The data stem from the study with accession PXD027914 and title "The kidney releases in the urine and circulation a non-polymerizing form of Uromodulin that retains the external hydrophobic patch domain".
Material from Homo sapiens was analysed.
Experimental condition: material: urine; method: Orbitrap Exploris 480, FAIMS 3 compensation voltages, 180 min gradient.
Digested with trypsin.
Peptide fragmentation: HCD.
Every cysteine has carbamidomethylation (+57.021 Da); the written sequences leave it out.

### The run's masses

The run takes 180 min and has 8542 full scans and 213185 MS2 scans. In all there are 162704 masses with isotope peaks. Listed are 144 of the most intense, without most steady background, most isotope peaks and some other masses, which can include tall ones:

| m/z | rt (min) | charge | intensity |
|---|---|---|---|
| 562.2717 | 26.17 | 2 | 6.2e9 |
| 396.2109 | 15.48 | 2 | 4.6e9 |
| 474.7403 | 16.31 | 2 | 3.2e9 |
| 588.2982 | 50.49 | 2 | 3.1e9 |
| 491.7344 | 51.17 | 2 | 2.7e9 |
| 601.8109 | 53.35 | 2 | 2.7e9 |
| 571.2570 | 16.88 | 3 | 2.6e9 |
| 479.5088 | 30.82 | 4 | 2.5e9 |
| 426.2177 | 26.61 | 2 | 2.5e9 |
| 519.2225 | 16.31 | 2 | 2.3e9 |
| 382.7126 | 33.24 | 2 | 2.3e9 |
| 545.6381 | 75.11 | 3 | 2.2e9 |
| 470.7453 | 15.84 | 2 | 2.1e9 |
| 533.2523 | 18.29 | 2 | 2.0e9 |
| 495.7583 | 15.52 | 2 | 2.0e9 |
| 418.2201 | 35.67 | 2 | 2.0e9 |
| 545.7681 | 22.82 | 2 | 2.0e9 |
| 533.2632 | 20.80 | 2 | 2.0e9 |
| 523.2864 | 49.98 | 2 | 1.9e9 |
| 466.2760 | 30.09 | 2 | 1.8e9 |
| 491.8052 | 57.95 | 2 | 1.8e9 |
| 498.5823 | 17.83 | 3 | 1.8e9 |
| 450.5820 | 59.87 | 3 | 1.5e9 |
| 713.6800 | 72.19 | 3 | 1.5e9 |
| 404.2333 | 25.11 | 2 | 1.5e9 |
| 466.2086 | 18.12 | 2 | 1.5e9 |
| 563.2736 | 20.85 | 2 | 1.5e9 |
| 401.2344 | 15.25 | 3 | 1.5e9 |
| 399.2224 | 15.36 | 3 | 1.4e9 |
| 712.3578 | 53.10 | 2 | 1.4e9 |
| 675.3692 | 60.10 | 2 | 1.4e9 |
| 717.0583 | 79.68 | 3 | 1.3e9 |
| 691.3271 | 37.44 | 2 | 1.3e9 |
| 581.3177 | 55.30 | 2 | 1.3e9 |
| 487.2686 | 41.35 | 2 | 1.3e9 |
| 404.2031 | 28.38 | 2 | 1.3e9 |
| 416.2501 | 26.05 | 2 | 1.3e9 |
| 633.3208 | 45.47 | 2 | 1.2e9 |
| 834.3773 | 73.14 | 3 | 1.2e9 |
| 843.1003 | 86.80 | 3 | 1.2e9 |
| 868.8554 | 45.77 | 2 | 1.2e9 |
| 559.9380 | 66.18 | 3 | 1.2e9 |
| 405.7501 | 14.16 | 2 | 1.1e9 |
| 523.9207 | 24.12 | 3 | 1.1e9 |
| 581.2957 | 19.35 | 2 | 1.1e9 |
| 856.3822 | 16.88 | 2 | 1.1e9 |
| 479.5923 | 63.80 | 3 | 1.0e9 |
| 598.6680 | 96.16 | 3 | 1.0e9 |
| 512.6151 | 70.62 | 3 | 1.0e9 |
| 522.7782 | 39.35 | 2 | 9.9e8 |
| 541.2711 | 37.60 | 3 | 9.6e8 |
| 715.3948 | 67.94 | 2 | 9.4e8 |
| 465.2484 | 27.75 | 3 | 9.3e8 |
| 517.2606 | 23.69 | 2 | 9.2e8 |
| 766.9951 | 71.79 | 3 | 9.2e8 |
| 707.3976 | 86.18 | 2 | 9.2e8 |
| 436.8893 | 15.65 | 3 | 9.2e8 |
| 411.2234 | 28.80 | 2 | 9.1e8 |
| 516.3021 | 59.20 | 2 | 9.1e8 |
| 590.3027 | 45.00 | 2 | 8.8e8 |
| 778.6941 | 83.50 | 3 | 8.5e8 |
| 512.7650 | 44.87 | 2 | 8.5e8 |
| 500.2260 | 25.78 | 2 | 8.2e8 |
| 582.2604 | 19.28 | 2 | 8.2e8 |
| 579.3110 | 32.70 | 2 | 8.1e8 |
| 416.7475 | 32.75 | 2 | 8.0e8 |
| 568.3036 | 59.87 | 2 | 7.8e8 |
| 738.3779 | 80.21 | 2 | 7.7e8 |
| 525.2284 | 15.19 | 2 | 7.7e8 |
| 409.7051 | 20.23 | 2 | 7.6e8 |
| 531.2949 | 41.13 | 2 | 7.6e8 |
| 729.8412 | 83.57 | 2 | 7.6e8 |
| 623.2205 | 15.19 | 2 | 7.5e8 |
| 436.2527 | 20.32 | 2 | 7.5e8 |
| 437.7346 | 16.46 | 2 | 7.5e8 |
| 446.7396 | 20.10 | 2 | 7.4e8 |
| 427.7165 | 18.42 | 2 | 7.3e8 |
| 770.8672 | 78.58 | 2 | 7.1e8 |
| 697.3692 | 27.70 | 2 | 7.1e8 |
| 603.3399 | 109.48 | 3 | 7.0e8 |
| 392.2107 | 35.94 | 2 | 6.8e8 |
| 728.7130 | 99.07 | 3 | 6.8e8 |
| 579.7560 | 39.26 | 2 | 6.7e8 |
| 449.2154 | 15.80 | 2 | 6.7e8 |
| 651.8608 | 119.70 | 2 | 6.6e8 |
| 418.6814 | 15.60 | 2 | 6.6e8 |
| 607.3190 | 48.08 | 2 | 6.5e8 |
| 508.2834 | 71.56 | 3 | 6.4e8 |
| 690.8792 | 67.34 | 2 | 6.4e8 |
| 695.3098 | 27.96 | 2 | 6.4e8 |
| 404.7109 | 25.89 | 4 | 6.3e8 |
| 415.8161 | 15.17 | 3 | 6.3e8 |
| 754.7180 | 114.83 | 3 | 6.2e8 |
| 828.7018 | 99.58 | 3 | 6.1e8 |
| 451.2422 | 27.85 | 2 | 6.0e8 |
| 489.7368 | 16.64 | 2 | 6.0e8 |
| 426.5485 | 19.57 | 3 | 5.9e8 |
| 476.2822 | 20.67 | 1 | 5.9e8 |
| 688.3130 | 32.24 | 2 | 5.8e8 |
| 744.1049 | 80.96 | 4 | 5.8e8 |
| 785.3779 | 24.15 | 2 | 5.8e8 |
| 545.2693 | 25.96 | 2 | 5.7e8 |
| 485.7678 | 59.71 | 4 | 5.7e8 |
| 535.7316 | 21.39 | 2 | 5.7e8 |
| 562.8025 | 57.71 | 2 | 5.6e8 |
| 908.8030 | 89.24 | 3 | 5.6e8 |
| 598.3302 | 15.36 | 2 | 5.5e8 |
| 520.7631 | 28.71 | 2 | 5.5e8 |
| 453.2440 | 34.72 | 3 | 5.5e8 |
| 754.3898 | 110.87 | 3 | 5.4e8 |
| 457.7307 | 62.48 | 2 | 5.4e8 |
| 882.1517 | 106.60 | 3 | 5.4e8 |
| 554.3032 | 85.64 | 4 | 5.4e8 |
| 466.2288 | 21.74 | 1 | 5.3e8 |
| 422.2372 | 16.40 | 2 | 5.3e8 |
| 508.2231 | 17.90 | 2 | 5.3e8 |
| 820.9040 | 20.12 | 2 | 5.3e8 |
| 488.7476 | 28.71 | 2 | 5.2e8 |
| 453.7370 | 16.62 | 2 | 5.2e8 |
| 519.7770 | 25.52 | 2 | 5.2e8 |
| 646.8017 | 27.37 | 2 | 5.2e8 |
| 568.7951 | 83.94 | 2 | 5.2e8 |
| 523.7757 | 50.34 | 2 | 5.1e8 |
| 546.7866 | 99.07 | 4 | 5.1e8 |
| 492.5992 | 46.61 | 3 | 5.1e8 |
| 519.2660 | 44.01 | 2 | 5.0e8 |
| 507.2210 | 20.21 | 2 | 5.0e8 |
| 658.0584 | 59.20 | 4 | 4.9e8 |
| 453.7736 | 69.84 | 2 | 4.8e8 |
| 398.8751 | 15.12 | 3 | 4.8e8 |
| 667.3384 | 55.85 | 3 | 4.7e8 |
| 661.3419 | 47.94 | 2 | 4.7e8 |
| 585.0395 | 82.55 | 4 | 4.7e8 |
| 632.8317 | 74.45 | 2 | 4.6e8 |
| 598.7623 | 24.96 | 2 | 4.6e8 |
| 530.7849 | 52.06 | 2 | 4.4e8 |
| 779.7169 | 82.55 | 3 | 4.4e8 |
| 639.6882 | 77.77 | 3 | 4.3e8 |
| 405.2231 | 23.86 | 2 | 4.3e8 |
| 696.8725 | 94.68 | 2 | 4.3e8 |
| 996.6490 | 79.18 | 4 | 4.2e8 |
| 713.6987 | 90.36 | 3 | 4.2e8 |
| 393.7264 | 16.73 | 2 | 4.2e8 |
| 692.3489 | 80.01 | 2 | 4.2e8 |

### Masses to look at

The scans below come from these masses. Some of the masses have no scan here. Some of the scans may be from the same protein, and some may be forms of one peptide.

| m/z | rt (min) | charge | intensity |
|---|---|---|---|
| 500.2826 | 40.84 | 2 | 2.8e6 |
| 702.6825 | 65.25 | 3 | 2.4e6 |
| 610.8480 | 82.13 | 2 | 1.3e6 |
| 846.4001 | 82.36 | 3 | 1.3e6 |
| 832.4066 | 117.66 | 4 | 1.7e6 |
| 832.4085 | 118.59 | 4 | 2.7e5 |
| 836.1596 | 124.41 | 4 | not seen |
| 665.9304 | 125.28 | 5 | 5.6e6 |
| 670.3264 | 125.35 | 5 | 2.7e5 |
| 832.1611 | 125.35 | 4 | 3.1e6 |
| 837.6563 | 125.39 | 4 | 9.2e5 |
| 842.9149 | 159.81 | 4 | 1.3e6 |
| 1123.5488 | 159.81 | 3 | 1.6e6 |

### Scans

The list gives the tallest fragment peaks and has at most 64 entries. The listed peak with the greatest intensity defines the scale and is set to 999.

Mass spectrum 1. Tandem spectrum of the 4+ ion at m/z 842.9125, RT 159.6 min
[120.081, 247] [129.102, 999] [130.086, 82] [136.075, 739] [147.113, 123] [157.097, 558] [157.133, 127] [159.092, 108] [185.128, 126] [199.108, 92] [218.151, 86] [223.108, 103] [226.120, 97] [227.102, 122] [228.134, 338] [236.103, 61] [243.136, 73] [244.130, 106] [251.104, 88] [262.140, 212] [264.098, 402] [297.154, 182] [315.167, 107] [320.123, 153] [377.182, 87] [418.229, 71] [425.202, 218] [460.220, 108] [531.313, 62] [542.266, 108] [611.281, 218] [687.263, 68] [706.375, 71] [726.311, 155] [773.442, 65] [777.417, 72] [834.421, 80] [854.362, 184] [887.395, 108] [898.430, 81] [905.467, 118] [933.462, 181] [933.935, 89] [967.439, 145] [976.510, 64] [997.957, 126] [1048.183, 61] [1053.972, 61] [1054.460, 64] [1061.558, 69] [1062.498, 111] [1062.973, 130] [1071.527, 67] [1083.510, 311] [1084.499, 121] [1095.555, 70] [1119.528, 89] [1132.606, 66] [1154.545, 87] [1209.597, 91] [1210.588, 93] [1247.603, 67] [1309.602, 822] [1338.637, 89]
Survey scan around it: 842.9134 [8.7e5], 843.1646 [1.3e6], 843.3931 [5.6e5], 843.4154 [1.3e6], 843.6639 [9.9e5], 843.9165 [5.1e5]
What each peak is: 129.102 (a1), 136.075 (immonium Y), 157.097 (b1), 228.134 (b2), 425.202 (y3), 611.281 (y4), 262.140 (y2), 854.362 (y6), 297.154 (b3-H2O), 726.311 (y5), 967.439 (y7), 157.133 (int AL-CO), 185.128 (int AL), 997.957 (y16^2), 147.113 (y1), 1062.498 (y17^2), 460.220 (b4-H2O), 159.092 (immonium W), 315.167 (b3), 244.130 (y2-H2O), 223.108 (int SY-CO), 1209.597 (y9), 1338.637 (y10), 251.104 (int SY), 1154.545 (y19^2), 130.086 (y1-NH3), 834.421 (b7), 243.136 (int LE), 1095.555 (y8), 1061.558 (b9), 1071.527 (y27^3), 1132.606 (b10), 1053.972 (y17-NH3^2)
Leading candidate: (+43.01)-LASYLDKVQALEEANNDLENKIQDWYDK
Assignment confidence: 85%
Also possible: another sequence or form (15%)
From: Keratin, type I cytoskeletal 9 (KRT9, P35527) (or a close relative), a common contaminant

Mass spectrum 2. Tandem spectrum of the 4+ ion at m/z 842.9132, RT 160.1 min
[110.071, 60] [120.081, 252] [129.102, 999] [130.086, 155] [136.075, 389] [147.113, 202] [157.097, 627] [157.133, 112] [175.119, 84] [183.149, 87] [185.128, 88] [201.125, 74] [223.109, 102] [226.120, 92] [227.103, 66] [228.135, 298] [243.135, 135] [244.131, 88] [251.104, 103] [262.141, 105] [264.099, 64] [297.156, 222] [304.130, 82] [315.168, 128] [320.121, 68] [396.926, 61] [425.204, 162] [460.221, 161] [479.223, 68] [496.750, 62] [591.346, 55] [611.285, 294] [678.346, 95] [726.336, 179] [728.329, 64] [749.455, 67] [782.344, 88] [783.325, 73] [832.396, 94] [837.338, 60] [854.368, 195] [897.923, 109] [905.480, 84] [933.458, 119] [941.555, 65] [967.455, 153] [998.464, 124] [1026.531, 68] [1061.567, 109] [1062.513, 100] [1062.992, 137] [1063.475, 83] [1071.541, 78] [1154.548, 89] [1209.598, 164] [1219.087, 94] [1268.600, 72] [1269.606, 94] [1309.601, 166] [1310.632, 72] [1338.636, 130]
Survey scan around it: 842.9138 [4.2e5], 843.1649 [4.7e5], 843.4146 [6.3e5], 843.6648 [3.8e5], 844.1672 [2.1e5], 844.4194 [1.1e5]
What each peak is: 129.102 (a1), 157.097 (b1), 136.075 (immonium Y), 228.135 (b2), 611.285 (y4), 297.156 (b3-H2O), 147.113 (y1), 854.368 (y6), 1209.598 (y9), 425.204 (y3), 460.221 (b4-H2O), 130.086 (y1-NH3), 967.455 (y7), 243.135 (int LE), 1338.636 (y10), 315.168 (b3), 157.133 (int AL-CO), 1061.567 (b9), 897.923 (y14^2), 262.141 (y2), 251.104 (int SY), 223.109 (int SY-CO), 832.396 (y13-NH3^2), 1154.548 (y19^2), 244.131 (y2-H2O), 185.128 (int AL), 837.338 (y6-NH3)
Leading candidate: (+43.01)-LASYLDKVQALEEANNDLENKIQDWYDK
Assignment confidence: 40%
Also possible: another sequence or form (60%)
From: Keratin, type I cytoskeletal 9 (KRT9, P35527) (or a close relative), a common contaminant, if the peptide is right

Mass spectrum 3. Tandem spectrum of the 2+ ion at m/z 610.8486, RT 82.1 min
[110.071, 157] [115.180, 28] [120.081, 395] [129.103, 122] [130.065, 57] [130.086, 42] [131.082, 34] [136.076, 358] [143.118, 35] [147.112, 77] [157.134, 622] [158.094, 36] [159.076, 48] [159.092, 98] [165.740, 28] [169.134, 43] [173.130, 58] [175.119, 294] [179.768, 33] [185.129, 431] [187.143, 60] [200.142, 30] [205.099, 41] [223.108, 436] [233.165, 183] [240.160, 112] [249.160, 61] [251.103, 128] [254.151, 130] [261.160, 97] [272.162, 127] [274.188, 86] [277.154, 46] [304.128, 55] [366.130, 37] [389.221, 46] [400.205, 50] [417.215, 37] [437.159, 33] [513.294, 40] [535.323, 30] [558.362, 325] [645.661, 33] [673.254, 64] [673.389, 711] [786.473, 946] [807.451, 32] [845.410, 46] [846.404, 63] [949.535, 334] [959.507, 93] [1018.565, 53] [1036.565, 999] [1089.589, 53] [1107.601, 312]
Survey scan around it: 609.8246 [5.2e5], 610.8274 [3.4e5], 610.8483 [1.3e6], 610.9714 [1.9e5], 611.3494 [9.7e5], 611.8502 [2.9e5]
What each peak is: 1036.565 (y9), 786.473 (y7), 673.389 (y6), 157.134 (a2), 223.108 (int SY-CO), 185.129 (b2), 136.076 (immonium Y), 949.535 (y8), 558.362 (y5), 1107.601 (y10), 254.151 (b3-H2O), 251.103 (int SY), 272.162 (b3), 249.160 (int YL-CO), 1089.589 (b10), 1018.565 (b9), 159.076 (int AS), 277.154 (int YL), 417.215 (b4-H2O), 131.082 (int AS-CO)
Leading candidate: LASYLDKVQAL
Assignment confidence: 99%
From: Keratin, type I cytoskeletal 9 (KRT9, P35527) (or a close relative), a common contaminant

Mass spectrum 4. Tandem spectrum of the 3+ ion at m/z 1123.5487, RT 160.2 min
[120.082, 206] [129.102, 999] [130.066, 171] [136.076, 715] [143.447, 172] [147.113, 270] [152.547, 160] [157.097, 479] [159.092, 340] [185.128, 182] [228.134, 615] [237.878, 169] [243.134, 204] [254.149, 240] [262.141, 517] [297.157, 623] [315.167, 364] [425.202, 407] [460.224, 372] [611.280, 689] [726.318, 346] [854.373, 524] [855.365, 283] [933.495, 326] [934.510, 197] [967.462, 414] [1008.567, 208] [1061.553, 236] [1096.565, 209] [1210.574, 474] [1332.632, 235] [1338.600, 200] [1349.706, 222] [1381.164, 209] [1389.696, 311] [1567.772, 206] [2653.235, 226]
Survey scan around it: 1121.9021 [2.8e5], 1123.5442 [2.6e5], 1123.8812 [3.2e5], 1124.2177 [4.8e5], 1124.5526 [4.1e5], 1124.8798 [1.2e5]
What each peak is: 129.102 (a1), 136.076 (immonium Y), 611.280 (y4), 297.157 (b3-H2O), 228.134 (b2), 854.373 (y6), 262.141 (y2), 157.097 (b1), 967.462 (y7), 425.202 (y3), 460.224 (b4-H2O), 315.167 (b3), 726.318 (y5), 159.092 (immonium W), 933.495 (b8), 147.113 (y1), 1061.553 (b9), 1381.164 (y23-NH3^2), 243.134 (int LE), 185.128 (int AL)
Leading candidate: (+43.01)-LASYLDKVQALEEANNDLENKIQDWYDK
Assignment confidence: 40%
Also possible: another sequence or form (60%)
From: Keratin, type I cytoskeletal 9 (KRT9, P35527) (or a close relative), a common contaminant, if the peptide is right

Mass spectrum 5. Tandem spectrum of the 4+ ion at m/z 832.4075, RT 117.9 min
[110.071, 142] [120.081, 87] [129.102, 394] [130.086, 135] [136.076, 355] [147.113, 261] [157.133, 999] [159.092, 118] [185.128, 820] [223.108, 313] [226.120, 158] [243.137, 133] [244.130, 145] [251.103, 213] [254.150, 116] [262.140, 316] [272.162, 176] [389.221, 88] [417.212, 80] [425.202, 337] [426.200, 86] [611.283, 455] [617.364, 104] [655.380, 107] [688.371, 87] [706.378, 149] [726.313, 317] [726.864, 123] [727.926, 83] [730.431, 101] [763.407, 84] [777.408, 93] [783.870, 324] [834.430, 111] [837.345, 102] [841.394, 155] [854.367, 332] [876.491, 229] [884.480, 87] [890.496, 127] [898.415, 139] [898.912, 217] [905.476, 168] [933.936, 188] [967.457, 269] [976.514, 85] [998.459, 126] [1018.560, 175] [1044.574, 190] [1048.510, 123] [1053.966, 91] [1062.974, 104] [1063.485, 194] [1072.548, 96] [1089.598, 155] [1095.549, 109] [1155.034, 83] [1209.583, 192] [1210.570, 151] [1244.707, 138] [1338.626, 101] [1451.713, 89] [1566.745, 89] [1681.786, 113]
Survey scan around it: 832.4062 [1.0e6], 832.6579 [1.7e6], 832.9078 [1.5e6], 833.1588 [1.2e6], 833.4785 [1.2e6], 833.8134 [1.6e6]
Compared with scan 1, the neutral mass is about 42.02 Da lighter. Shared peaks include that scan's y3, y4, y5, y6, y7, y8, y9 and y10.
What each peak is: 157.133 (a2), 185.128 (b2), 611.283 (y4), 129.102 (y1-H2O), 136.076 (immonium Y), 425.202 (y3), 854.367 (y6), 783.870 (y12^2), 726.313 (y5), 262.140 (y2), 223.108 (int SY-CO), 967.457 (y7), 147.113 (y1), 898.912 (y14^2 M+1), 251.103 (int SY), 1209.583 (y9), 933.936 (y15^2), 272.162 (b3), 1018.560 (b9), 841.394 (y13^2), 1089.598 (b10), 1210.570 (y20-NH3^2), 244.130 (y2-H2O), 898.415 (y14^2), 130.086 (y1-NH3), 243.137 (int LE), 890.496 (b8), 998.459 (y16^2), 159.092 (immonium W), 254.150 (b3-H2O), 1681.786 (y13), 1095.549 (y8), 1062.974 (y17^2), 837.345 (y6-NH3), 1338.626 (y10), 1072.548 (b10-NH3), 1053.966 (y17-H2O^2), 1566.745 (y12), 1451.713 (y11), 1155.034 (y19^2), 417.212 (b4-H2O)
Leading candidate: LASYLDKVQALEEANN(+0.98)DLENKIQDWYDK
Assignment confidence: 95%
From: Keratin, type I cytoskeletal 9 (KRT9, P35527) (or a close relative), a common contaminant

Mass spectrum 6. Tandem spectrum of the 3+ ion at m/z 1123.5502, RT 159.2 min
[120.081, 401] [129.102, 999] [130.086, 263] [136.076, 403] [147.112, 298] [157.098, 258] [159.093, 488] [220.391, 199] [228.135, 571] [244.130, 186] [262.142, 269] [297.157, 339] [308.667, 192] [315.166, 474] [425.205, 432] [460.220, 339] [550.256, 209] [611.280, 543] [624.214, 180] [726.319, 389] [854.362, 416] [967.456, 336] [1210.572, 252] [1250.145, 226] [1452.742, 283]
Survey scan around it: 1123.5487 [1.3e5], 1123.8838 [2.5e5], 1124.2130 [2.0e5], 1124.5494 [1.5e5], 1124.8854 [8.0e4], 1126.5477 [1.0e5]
What each peak is: 129.102 (a1), 228.135 (b2), 611.280 (y4), 159.093 (immonium W), 315.166 (b3), 425.205 (y3), 854.362 (y6), 136.076 (immonium Y), 726.319 (y5), 297.157 (b3-H2O), 460.220 (b4-H2O), 967.456 (y7), 147.112 (y1), 262.142 (y2), 130.086 (y1-NH3), 157.098 (b1), 244.130 (y2-H2O)
Leading candidate: (+43.01)-LASYLDKVQALEEANNDLENKIQDWYDK
Assignment confidence: 40%
Also possible: another sequence or form (60%)
From: Keratin, type I cytoskeletal 9 (KRT9, P35527) (or a close relative), a common contaminant, if the peptide is right

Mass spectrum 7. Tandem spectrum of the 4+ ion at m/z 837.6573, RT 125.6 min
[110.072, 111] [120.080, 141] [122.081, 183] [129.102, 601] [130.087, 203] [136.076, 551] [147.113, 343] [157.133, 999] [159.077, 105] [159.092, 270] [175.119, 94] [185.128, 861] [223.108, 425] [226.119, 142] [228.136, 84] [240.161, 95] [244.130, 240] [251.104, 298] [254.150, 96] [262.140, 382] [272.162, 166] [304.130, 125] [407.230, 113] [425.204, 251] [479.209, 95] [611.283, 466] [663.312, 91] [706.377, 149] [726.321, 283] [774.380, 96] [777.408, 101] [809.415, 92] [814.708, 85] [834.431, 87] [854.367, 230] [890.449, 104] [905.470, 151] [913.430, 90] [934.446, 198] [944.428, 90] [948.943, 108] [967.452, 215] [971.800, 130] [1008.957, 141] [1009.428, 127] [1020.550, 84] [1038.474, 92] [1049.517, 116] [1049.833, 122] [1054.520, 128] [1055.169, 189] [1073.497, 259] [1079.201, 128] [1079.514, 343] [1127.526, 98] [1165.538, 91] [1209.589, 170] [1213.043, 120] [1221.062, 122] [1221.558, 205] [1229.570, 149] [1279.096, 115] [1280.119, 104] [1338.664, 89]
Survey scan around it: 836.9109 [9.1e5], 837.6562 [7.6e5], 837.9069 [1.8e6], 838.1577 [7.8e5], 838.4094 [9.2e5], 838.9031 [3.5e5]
Compared with scan 5, this peptide measures about 21.00 Da heavier. Recurring here: that scan's y1, y2, y3, y4, y5, y6, y7 and y9. Shifted by that mass, divided by the ion's charge: that scan's y16^2 to 1008.957, y19^2 to 1165.538.
What each peak is: 157.133 (a2), 185.128 (b2), 129.102 (y1-H2O), 136.076 (immonium Y), 611.283 (y4), 223.108 (int SY-CO), 262.140 (y2), 147.113 (y1), 251.104 (int SY), 726.321 (y5), 159.092 (immonium W), 425.204 (y3), 244.130 (y2-H2O), 854.367 (y6), 967.452 (y7), 1221.558 (y20-NH3^2 M+1), 130.087 (y1-NH3), 1055.169 (y26^3), 1209.589 (y9), 272.162 (b3), 1229.570 (y20^2), 1008.957 (y16^2), 971.800 (y24^3), 1221.062 (y20-NH3^2), 1279.096 (y21^2), 948.943 (b17^2), 159.077 (int AS), 254.150 (b3-H2O), 1165.538 (y19^2), 228.136 (int VQ)
Leading candidate: LASYLDKVQALEEANNDLENKIQDWYDK, carrying a sodium ion in place of a proton (+21.982 Da) at an undetermined site
Assignment confidence: 90%
From: Keratin, type I cytoskeletal 9 (KRT9, P35527) (or a close relative), a common contaminant

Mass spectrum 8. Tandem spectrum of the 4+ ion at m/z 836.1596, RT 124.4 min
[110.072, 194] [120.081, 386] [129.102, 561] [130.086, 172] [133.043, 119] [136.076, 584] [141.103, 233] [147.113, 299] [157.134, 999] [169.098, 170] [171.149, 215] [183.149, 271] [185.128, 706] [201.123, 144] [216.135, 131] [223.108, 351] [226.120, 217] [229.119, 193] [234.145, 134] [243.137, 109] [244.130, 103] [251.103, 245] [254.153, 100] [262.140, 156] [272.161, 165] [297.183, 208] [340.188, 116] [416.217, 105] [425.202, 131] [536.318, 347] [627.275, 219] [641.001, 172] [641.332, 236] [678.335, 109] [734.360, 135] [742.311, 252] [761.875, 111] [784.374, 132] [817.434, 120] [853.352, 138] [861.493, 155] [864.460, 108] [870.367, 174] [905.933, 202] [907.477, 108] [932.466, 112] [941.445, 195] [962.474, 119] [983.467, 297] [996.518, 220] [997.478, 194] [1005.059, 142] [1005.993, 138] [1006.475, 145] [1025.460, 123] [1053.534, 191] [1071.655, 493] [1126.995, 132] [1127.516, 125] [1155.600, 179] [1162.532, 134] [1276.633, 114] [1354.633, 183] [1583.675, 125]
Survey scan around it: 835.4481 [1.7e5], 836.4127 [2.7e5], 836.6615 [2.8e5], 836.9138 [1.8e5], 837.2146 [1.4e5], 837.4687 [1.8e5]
What each peak is: 157.134 (a2), 185.128 (b2), 136.076 (immonium Y), 129.102 (y1-H2O), 147.113 (y1), 742.311 (y5), 627.275 (y4), 905.933 (y14^2), 941.445 (y15^2), 1354.633 (y10), 870.367 (y6), 130.086 (y1-NH3), 272.161 (b3), 262.140 (y2), 853.352 (y6-NH3), 734.360 (y11^2), 1162.532 (y19^2), 425.202 (y3), 244.130 (y2-H2O), 254.153 (b3-H2O)
Leading candidate: LASYLDKVQALEEANNDLENKIQDW(+15.99)YDK
Assignment confidence: 40%
Also possible: another sequence or form (60%)
From: Keratin, type I cytoskeletal 9 (KRT9, P35527) (or a close relative), a common contaminant, if the peptide is right

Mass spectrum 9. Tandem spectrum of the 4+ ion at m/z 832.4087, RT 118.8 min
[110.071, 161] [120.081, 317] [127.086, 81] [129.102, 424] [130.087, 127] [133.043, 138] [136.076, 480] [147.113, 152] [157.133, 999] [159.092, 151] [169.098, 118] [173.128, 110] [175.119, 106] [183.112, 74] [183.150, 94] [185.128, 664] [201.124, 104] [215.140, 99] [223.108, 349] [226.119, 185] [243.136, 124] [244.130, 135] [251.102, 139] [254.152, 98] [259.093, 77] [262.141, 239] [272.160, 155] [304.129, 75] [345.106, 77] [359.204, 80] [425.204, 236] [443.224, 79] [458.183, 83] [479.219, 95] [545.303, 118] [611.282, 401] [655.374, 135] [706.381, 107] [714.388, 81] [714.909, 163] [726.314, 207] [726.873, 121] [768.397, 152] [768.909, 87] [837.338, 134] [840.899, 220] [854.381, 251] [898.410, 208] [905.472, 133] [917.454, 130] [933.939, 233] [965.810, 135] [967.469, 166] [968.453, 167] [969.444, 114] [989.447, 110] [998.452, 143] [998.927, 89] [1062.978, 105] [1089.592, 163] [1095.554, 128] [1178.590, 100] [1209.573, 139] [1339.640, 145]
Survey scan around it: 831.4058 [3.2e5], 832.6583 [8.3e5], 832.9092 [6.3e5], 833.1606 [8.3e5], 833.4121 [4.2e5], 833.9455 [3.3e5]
Same precursor as scan 5. A modification may sit on another residue here, which would move the fragments between the two sites. Shared peaks include that scan's y6, y7, y8, y9, y14^2, y15^2, y16^2 and y17^2.
What each peak is: 157.133 (a2), 185.128 (b2), 136.076 (immonium Y), 129.102 (y1-H2O), 611.282 (y4), 223.108 (int SY-CO), 854.381 (y6), 262.141 (y2), 425.204 (y3), 933.939 (y15^2), 840.899 (y13^2), 898.410 (y14^2), 726.314 (y5), 967.469 (y7), 1089.592 (b10), 272.160 (b3), 147.113 (y1), 159.092 (immonium W), 998.452 (y16^2), 1209.573 (y9), 251.102 (int SY), 244.130 (y2-H2O), 837.338 (y6-NH3), 1095.554 (y8), 130.087 (y1-NH3), 243.136 (int LE), 545.303 (b10^2), 989.447 (y16-H2O^2), 1062.978 (y17^2), 215.140 (int LE-CO), 254.152 (b3-H2O), 259.093 (int EE), 345.106 (int N(+0.98)ND)
Leading candidate: LASYLDKVQALEEAN(+0.98)NDLENKIQDWYDK
Assignment confidence: 85%
Also possible: LASYLDKVQALEEANN(+0.98)DLENKIQDWYDK (5%); LASYLDKVQALEEANNDLEN(+0.98)KIQDWYDK (5%)
From: Keratin, type I cytoskeletal 9 (KRT9, P35527) (or a close relative), a common contaminant

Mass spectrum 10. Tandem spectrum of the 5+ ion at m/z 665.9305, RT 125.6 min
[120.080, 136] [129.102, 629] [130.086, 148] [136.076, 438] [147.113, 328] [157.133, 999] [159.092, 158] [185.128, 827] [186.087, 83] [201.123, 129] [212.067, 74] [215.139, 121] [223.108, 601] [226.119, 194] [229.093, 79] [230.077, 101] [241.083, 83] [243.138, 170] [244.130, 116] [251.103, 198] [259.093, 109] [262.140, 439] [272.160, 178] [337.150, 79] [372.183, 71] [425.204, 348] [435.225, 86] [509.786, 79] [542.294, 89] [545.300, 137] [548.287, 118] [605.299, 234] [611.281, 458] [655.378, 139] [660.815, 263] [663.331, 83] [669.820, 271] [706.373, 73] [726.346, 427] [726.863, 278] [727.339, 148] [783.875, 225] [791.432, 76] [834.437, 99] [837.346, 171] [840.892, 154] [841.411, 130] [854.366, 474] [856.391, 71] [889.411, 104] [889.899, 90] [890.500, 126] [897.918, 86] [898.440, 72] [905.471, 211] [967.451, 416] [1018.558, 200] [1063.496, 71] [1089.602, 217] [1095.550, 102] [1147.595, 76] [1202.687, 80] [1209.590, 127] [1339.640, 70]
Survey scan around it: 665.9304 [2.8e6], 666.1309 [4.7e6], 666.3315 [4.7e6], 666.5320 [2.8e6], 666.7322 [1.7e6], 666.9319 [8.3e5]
Against scan 5, the neutral mass is about 0.98 Da lighter. The peaks in common include that scan's y2, y3, y4, y6, y7, y8, y9 and y12^2. Shifted by that mass, divided by the ion's charge: that scan's y13^2 to 840.892, y14^2 to 897.918.
What each peak is: 157.133 (a2), 185.128 (b2), 129.102 (y1-H2O), 223.108 (int SY-CO), 854.366 (y6), 611.281 (y4), 262.140 (y2), 136.076 (immonium Y), 967.451 (y7), 425.204 (y3), 147.113 (y1), 669.820 (y10^2), 660.815 (y10-H2O^2), 605.299 (y9^2), 783.875 (y12^2), 1089.602 (b10), 1018.558 (b9), 251.103 (int SY), 272.160 (b3), 837.346 (y6-NH3), 159.092 (immonium W), 840.892 (y13^2), 130.086 (y1-NH3), 545.300 (b10^2), 1209.590 (y9), 890.500 (b8), 244.130 (y2-H2O), 259.093 (int EE), 889.411 (y14-NH3^2), 1095.550 (y8), 230.077 (int ND), 435.225 (b4), 897.918 (y14^2), 663.331 (b6), 186.087 (int AN), 241.083 (int EE-H2O), 1202.687 (b11), 229.093 (int NN), 509.786 (b9^2), 791.432 (b7)
Leading candidate: LASYLDKVQALEEANNDLENKIQDWYDK
Assignment confidence: 99%
From: Keratin, type I cytoskeletal 9 (KRT9, P35527) (or a close relative), a common contaminant

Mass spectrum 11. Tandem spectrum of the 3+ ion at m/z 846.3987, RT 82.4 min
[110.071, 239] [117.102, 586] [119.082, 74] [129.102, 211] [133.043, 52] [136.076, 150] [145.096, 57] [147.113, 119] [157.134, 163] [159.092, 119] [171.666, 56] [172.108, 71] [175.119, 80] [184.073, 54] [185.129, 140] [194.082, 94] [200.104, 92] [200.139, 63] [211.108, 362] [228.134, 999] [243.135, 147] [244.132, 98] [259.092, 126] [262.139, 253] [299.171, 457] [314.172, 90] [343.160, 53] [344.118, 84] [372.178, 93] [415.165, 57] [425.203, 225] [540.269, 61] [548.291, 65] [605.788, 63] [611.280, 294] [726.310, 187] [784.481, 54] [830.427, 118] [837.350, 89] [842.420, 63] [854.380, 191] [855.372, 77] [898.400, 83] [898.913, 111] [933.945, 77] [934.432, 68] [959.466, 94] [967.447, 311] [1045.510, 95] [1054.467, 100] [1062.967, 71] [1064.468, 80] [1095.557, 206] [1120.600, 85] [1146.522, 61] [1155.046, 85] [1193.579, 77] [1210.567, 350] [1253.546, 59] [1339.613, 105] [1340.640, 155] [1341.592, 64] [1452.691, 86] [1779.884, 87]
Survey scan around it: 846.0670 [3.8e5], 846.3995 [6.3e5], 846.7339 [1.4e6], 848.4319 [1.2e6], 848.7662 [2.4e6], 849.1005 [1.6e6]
What each peak is: 228.134 (b2), 299.171 (b3), 211.108 (b2-NH3), 1210.567 (y9), 967.447 (y7), 611.280 (y4), 262.139 (y2), 425.203 (y3), 129.102 (y1-H2O), 1095.557 (y8), 854.380 (y6), 726.310 (y5), 157.134 (int AL-CO), 136.076 (immonium Y), 243.135 (int LE), 185.129 (int AL), 259.092 (int EE), 147.113 (y1), 159.092 (immonium W), 1339.613 (y10), 1054.467 (y17-NH3^2), 244.132 (y2-H2O), 372.178 (int LEE), 200.104 (int QA), 314.172 (int ALE), 837.350 (y6-NH3), 1452.691 (y11), 1155.046 (y19^2), 344.118 (int NND), 898.400 (y14^2), 933.945 (y15^2), 172.108 (int QA-CO), 1062.967 (y17^2), 605.788 (y9^2), 200.139 (a2), 1146.522 (y19-NH3^2), 343.160 (int NDL)
Leading candidate: VQALEEANNDLEN(+0.98)KIQDWYDK as its M+1 isotope
Assignment confidence: 90%
From: Keratin, type I cytoskeletal 9 (KRT9, P35527) (or a close relative), a common contaminant

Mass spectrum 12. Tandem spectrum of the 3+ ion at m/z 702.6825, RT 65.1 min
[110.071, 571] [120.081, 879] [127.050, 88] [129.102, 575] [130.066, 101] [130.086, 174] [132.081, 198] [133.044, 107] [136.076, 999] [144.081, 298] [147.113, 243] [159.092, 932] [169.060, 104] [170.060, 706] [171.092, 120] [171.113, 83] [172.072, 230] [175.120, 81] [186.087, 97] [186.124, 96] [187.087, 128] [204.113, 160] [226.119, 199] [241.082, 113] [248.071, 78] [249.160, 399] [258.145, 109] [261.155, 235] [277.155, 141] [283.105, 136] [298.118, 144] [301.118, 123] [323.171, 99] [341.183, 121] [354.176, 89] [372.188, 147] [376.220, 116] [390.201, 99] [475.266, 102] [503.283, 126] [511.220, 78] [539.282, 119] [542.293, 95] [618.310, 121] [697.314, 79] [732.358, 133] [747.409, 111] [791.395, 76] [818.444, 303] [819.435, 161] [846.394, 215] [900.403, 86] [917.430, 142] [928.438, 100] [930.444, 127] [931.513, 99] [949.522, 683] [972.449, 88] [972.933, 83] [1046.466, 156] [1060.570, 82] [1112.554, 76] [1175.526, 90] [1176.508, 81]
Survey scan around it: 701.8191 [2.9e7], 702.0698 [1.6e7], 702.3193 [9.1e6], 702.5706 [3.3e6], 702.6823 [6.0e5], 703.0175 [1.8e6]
What each peak is: 136.076 (immonium Y), 129.102 (y1-H2O), 249.160 (a2), 818.444 (b7), 147.113 (y1), 261.155 (y2), 846.394 (y7), 130.086 (y1-NH3), 1046.466 (y9), 372.188 (y3-H2O), 917.430 (y8), 277.155 (b2), 732.358 (y6), 187.087 (y3-NH3^2), 503.283 (y4), 618.310 (y5), 747.409 (b6), 931.513 (b8), 390.201 (y3), 1175.526 (y10), 900.403 (y8-NH3), 1060.570 (b9)
Leading candidate: YLDKVQALEEANNDLENK
Assignment confidence: 99%
From: Keratin, type I cytoskeletal 9 (KRT9, P35527) (or a close relative), a common contaminant

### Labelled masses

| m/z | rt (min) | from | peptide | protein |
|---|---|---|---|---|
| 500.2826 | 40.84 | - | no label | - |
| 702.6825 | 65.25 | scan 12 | YLDKVQALEEANNDLENK | KRT9 (or a close relative), a contaminant |
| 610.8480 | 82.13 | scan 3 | LASYLDKVQAL | KRT9 (or a close relative), a contaminant |
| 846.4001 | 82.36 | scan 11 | VQALEEANNDLEN(+0.98)KIQDWYDK as its M+1 isotope | KRT9 (or a close relative), a contaminant |
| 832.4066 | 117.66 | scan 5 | LASYLDKVQALEEANN(+0.98)DLENKIQDWYDK | KRT9 (or a close relative), a contaminant |
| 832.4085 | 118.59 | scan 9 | LASYLDKVQALEEAN(+0.98)NDLENKIQDWYDK (site uncertain) | KRT9 (or a close relative), a contaminant |
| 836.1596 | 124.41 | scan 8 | LASYLDKVQALEEANNDLENKIQDW(+15.99)YDK (only a guess) | KRT9 (or a close relative), a contaminant, if the peptide is right |
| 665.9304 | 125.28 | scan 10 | LASYLDKVQALEEANNDLENKIQDWYDK | KRT9 (or a close relative), a contaminant |
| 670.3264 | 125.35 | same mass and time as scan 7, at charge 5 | LASYLDKVQALEEANNDLENKIQDWYDK, carrying a sodium ion in place of a proton (+21.982 Da) at an undetermined site | KRT9 (or a close relative), a contaminant |
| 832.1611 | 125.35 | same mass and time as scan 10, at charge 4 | LASYLDKVQALEEANNDLENKIQDWYDK | KRT9 (or a close relative), a contaminant |
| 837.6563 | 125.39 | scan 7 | LASYLDKVQALEEANNDLENKIQDWYDK with a sodium ion in place of a proton (+21.982 Da) (unlocalised) | KRT9 (or a close relative), a contaminant |
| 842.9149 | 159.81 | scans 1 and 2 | (+43.01)-LASYLDKVQALEEANNDLENKIQDWYDK | KRT9 (or a close relative), a contaminant |
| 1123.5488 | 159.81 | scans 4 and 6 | (+43.01)-LASYLDKVQALEEANNDLENKIQDWYDK (only a guess) | KRT9 (or a close relative), a contaminant, if the peptide is right |

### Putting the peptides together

- Scans 1, 3, 5, 7, 9, 10, 11 and 12: 4 peptides of Keratin, type I cytoskeletal 9 (KRT9, P35527), a common contaminant. These scans cover residues 164-191 of its 623 residues. Scans 2, 4, 6 and 8 may belong here too.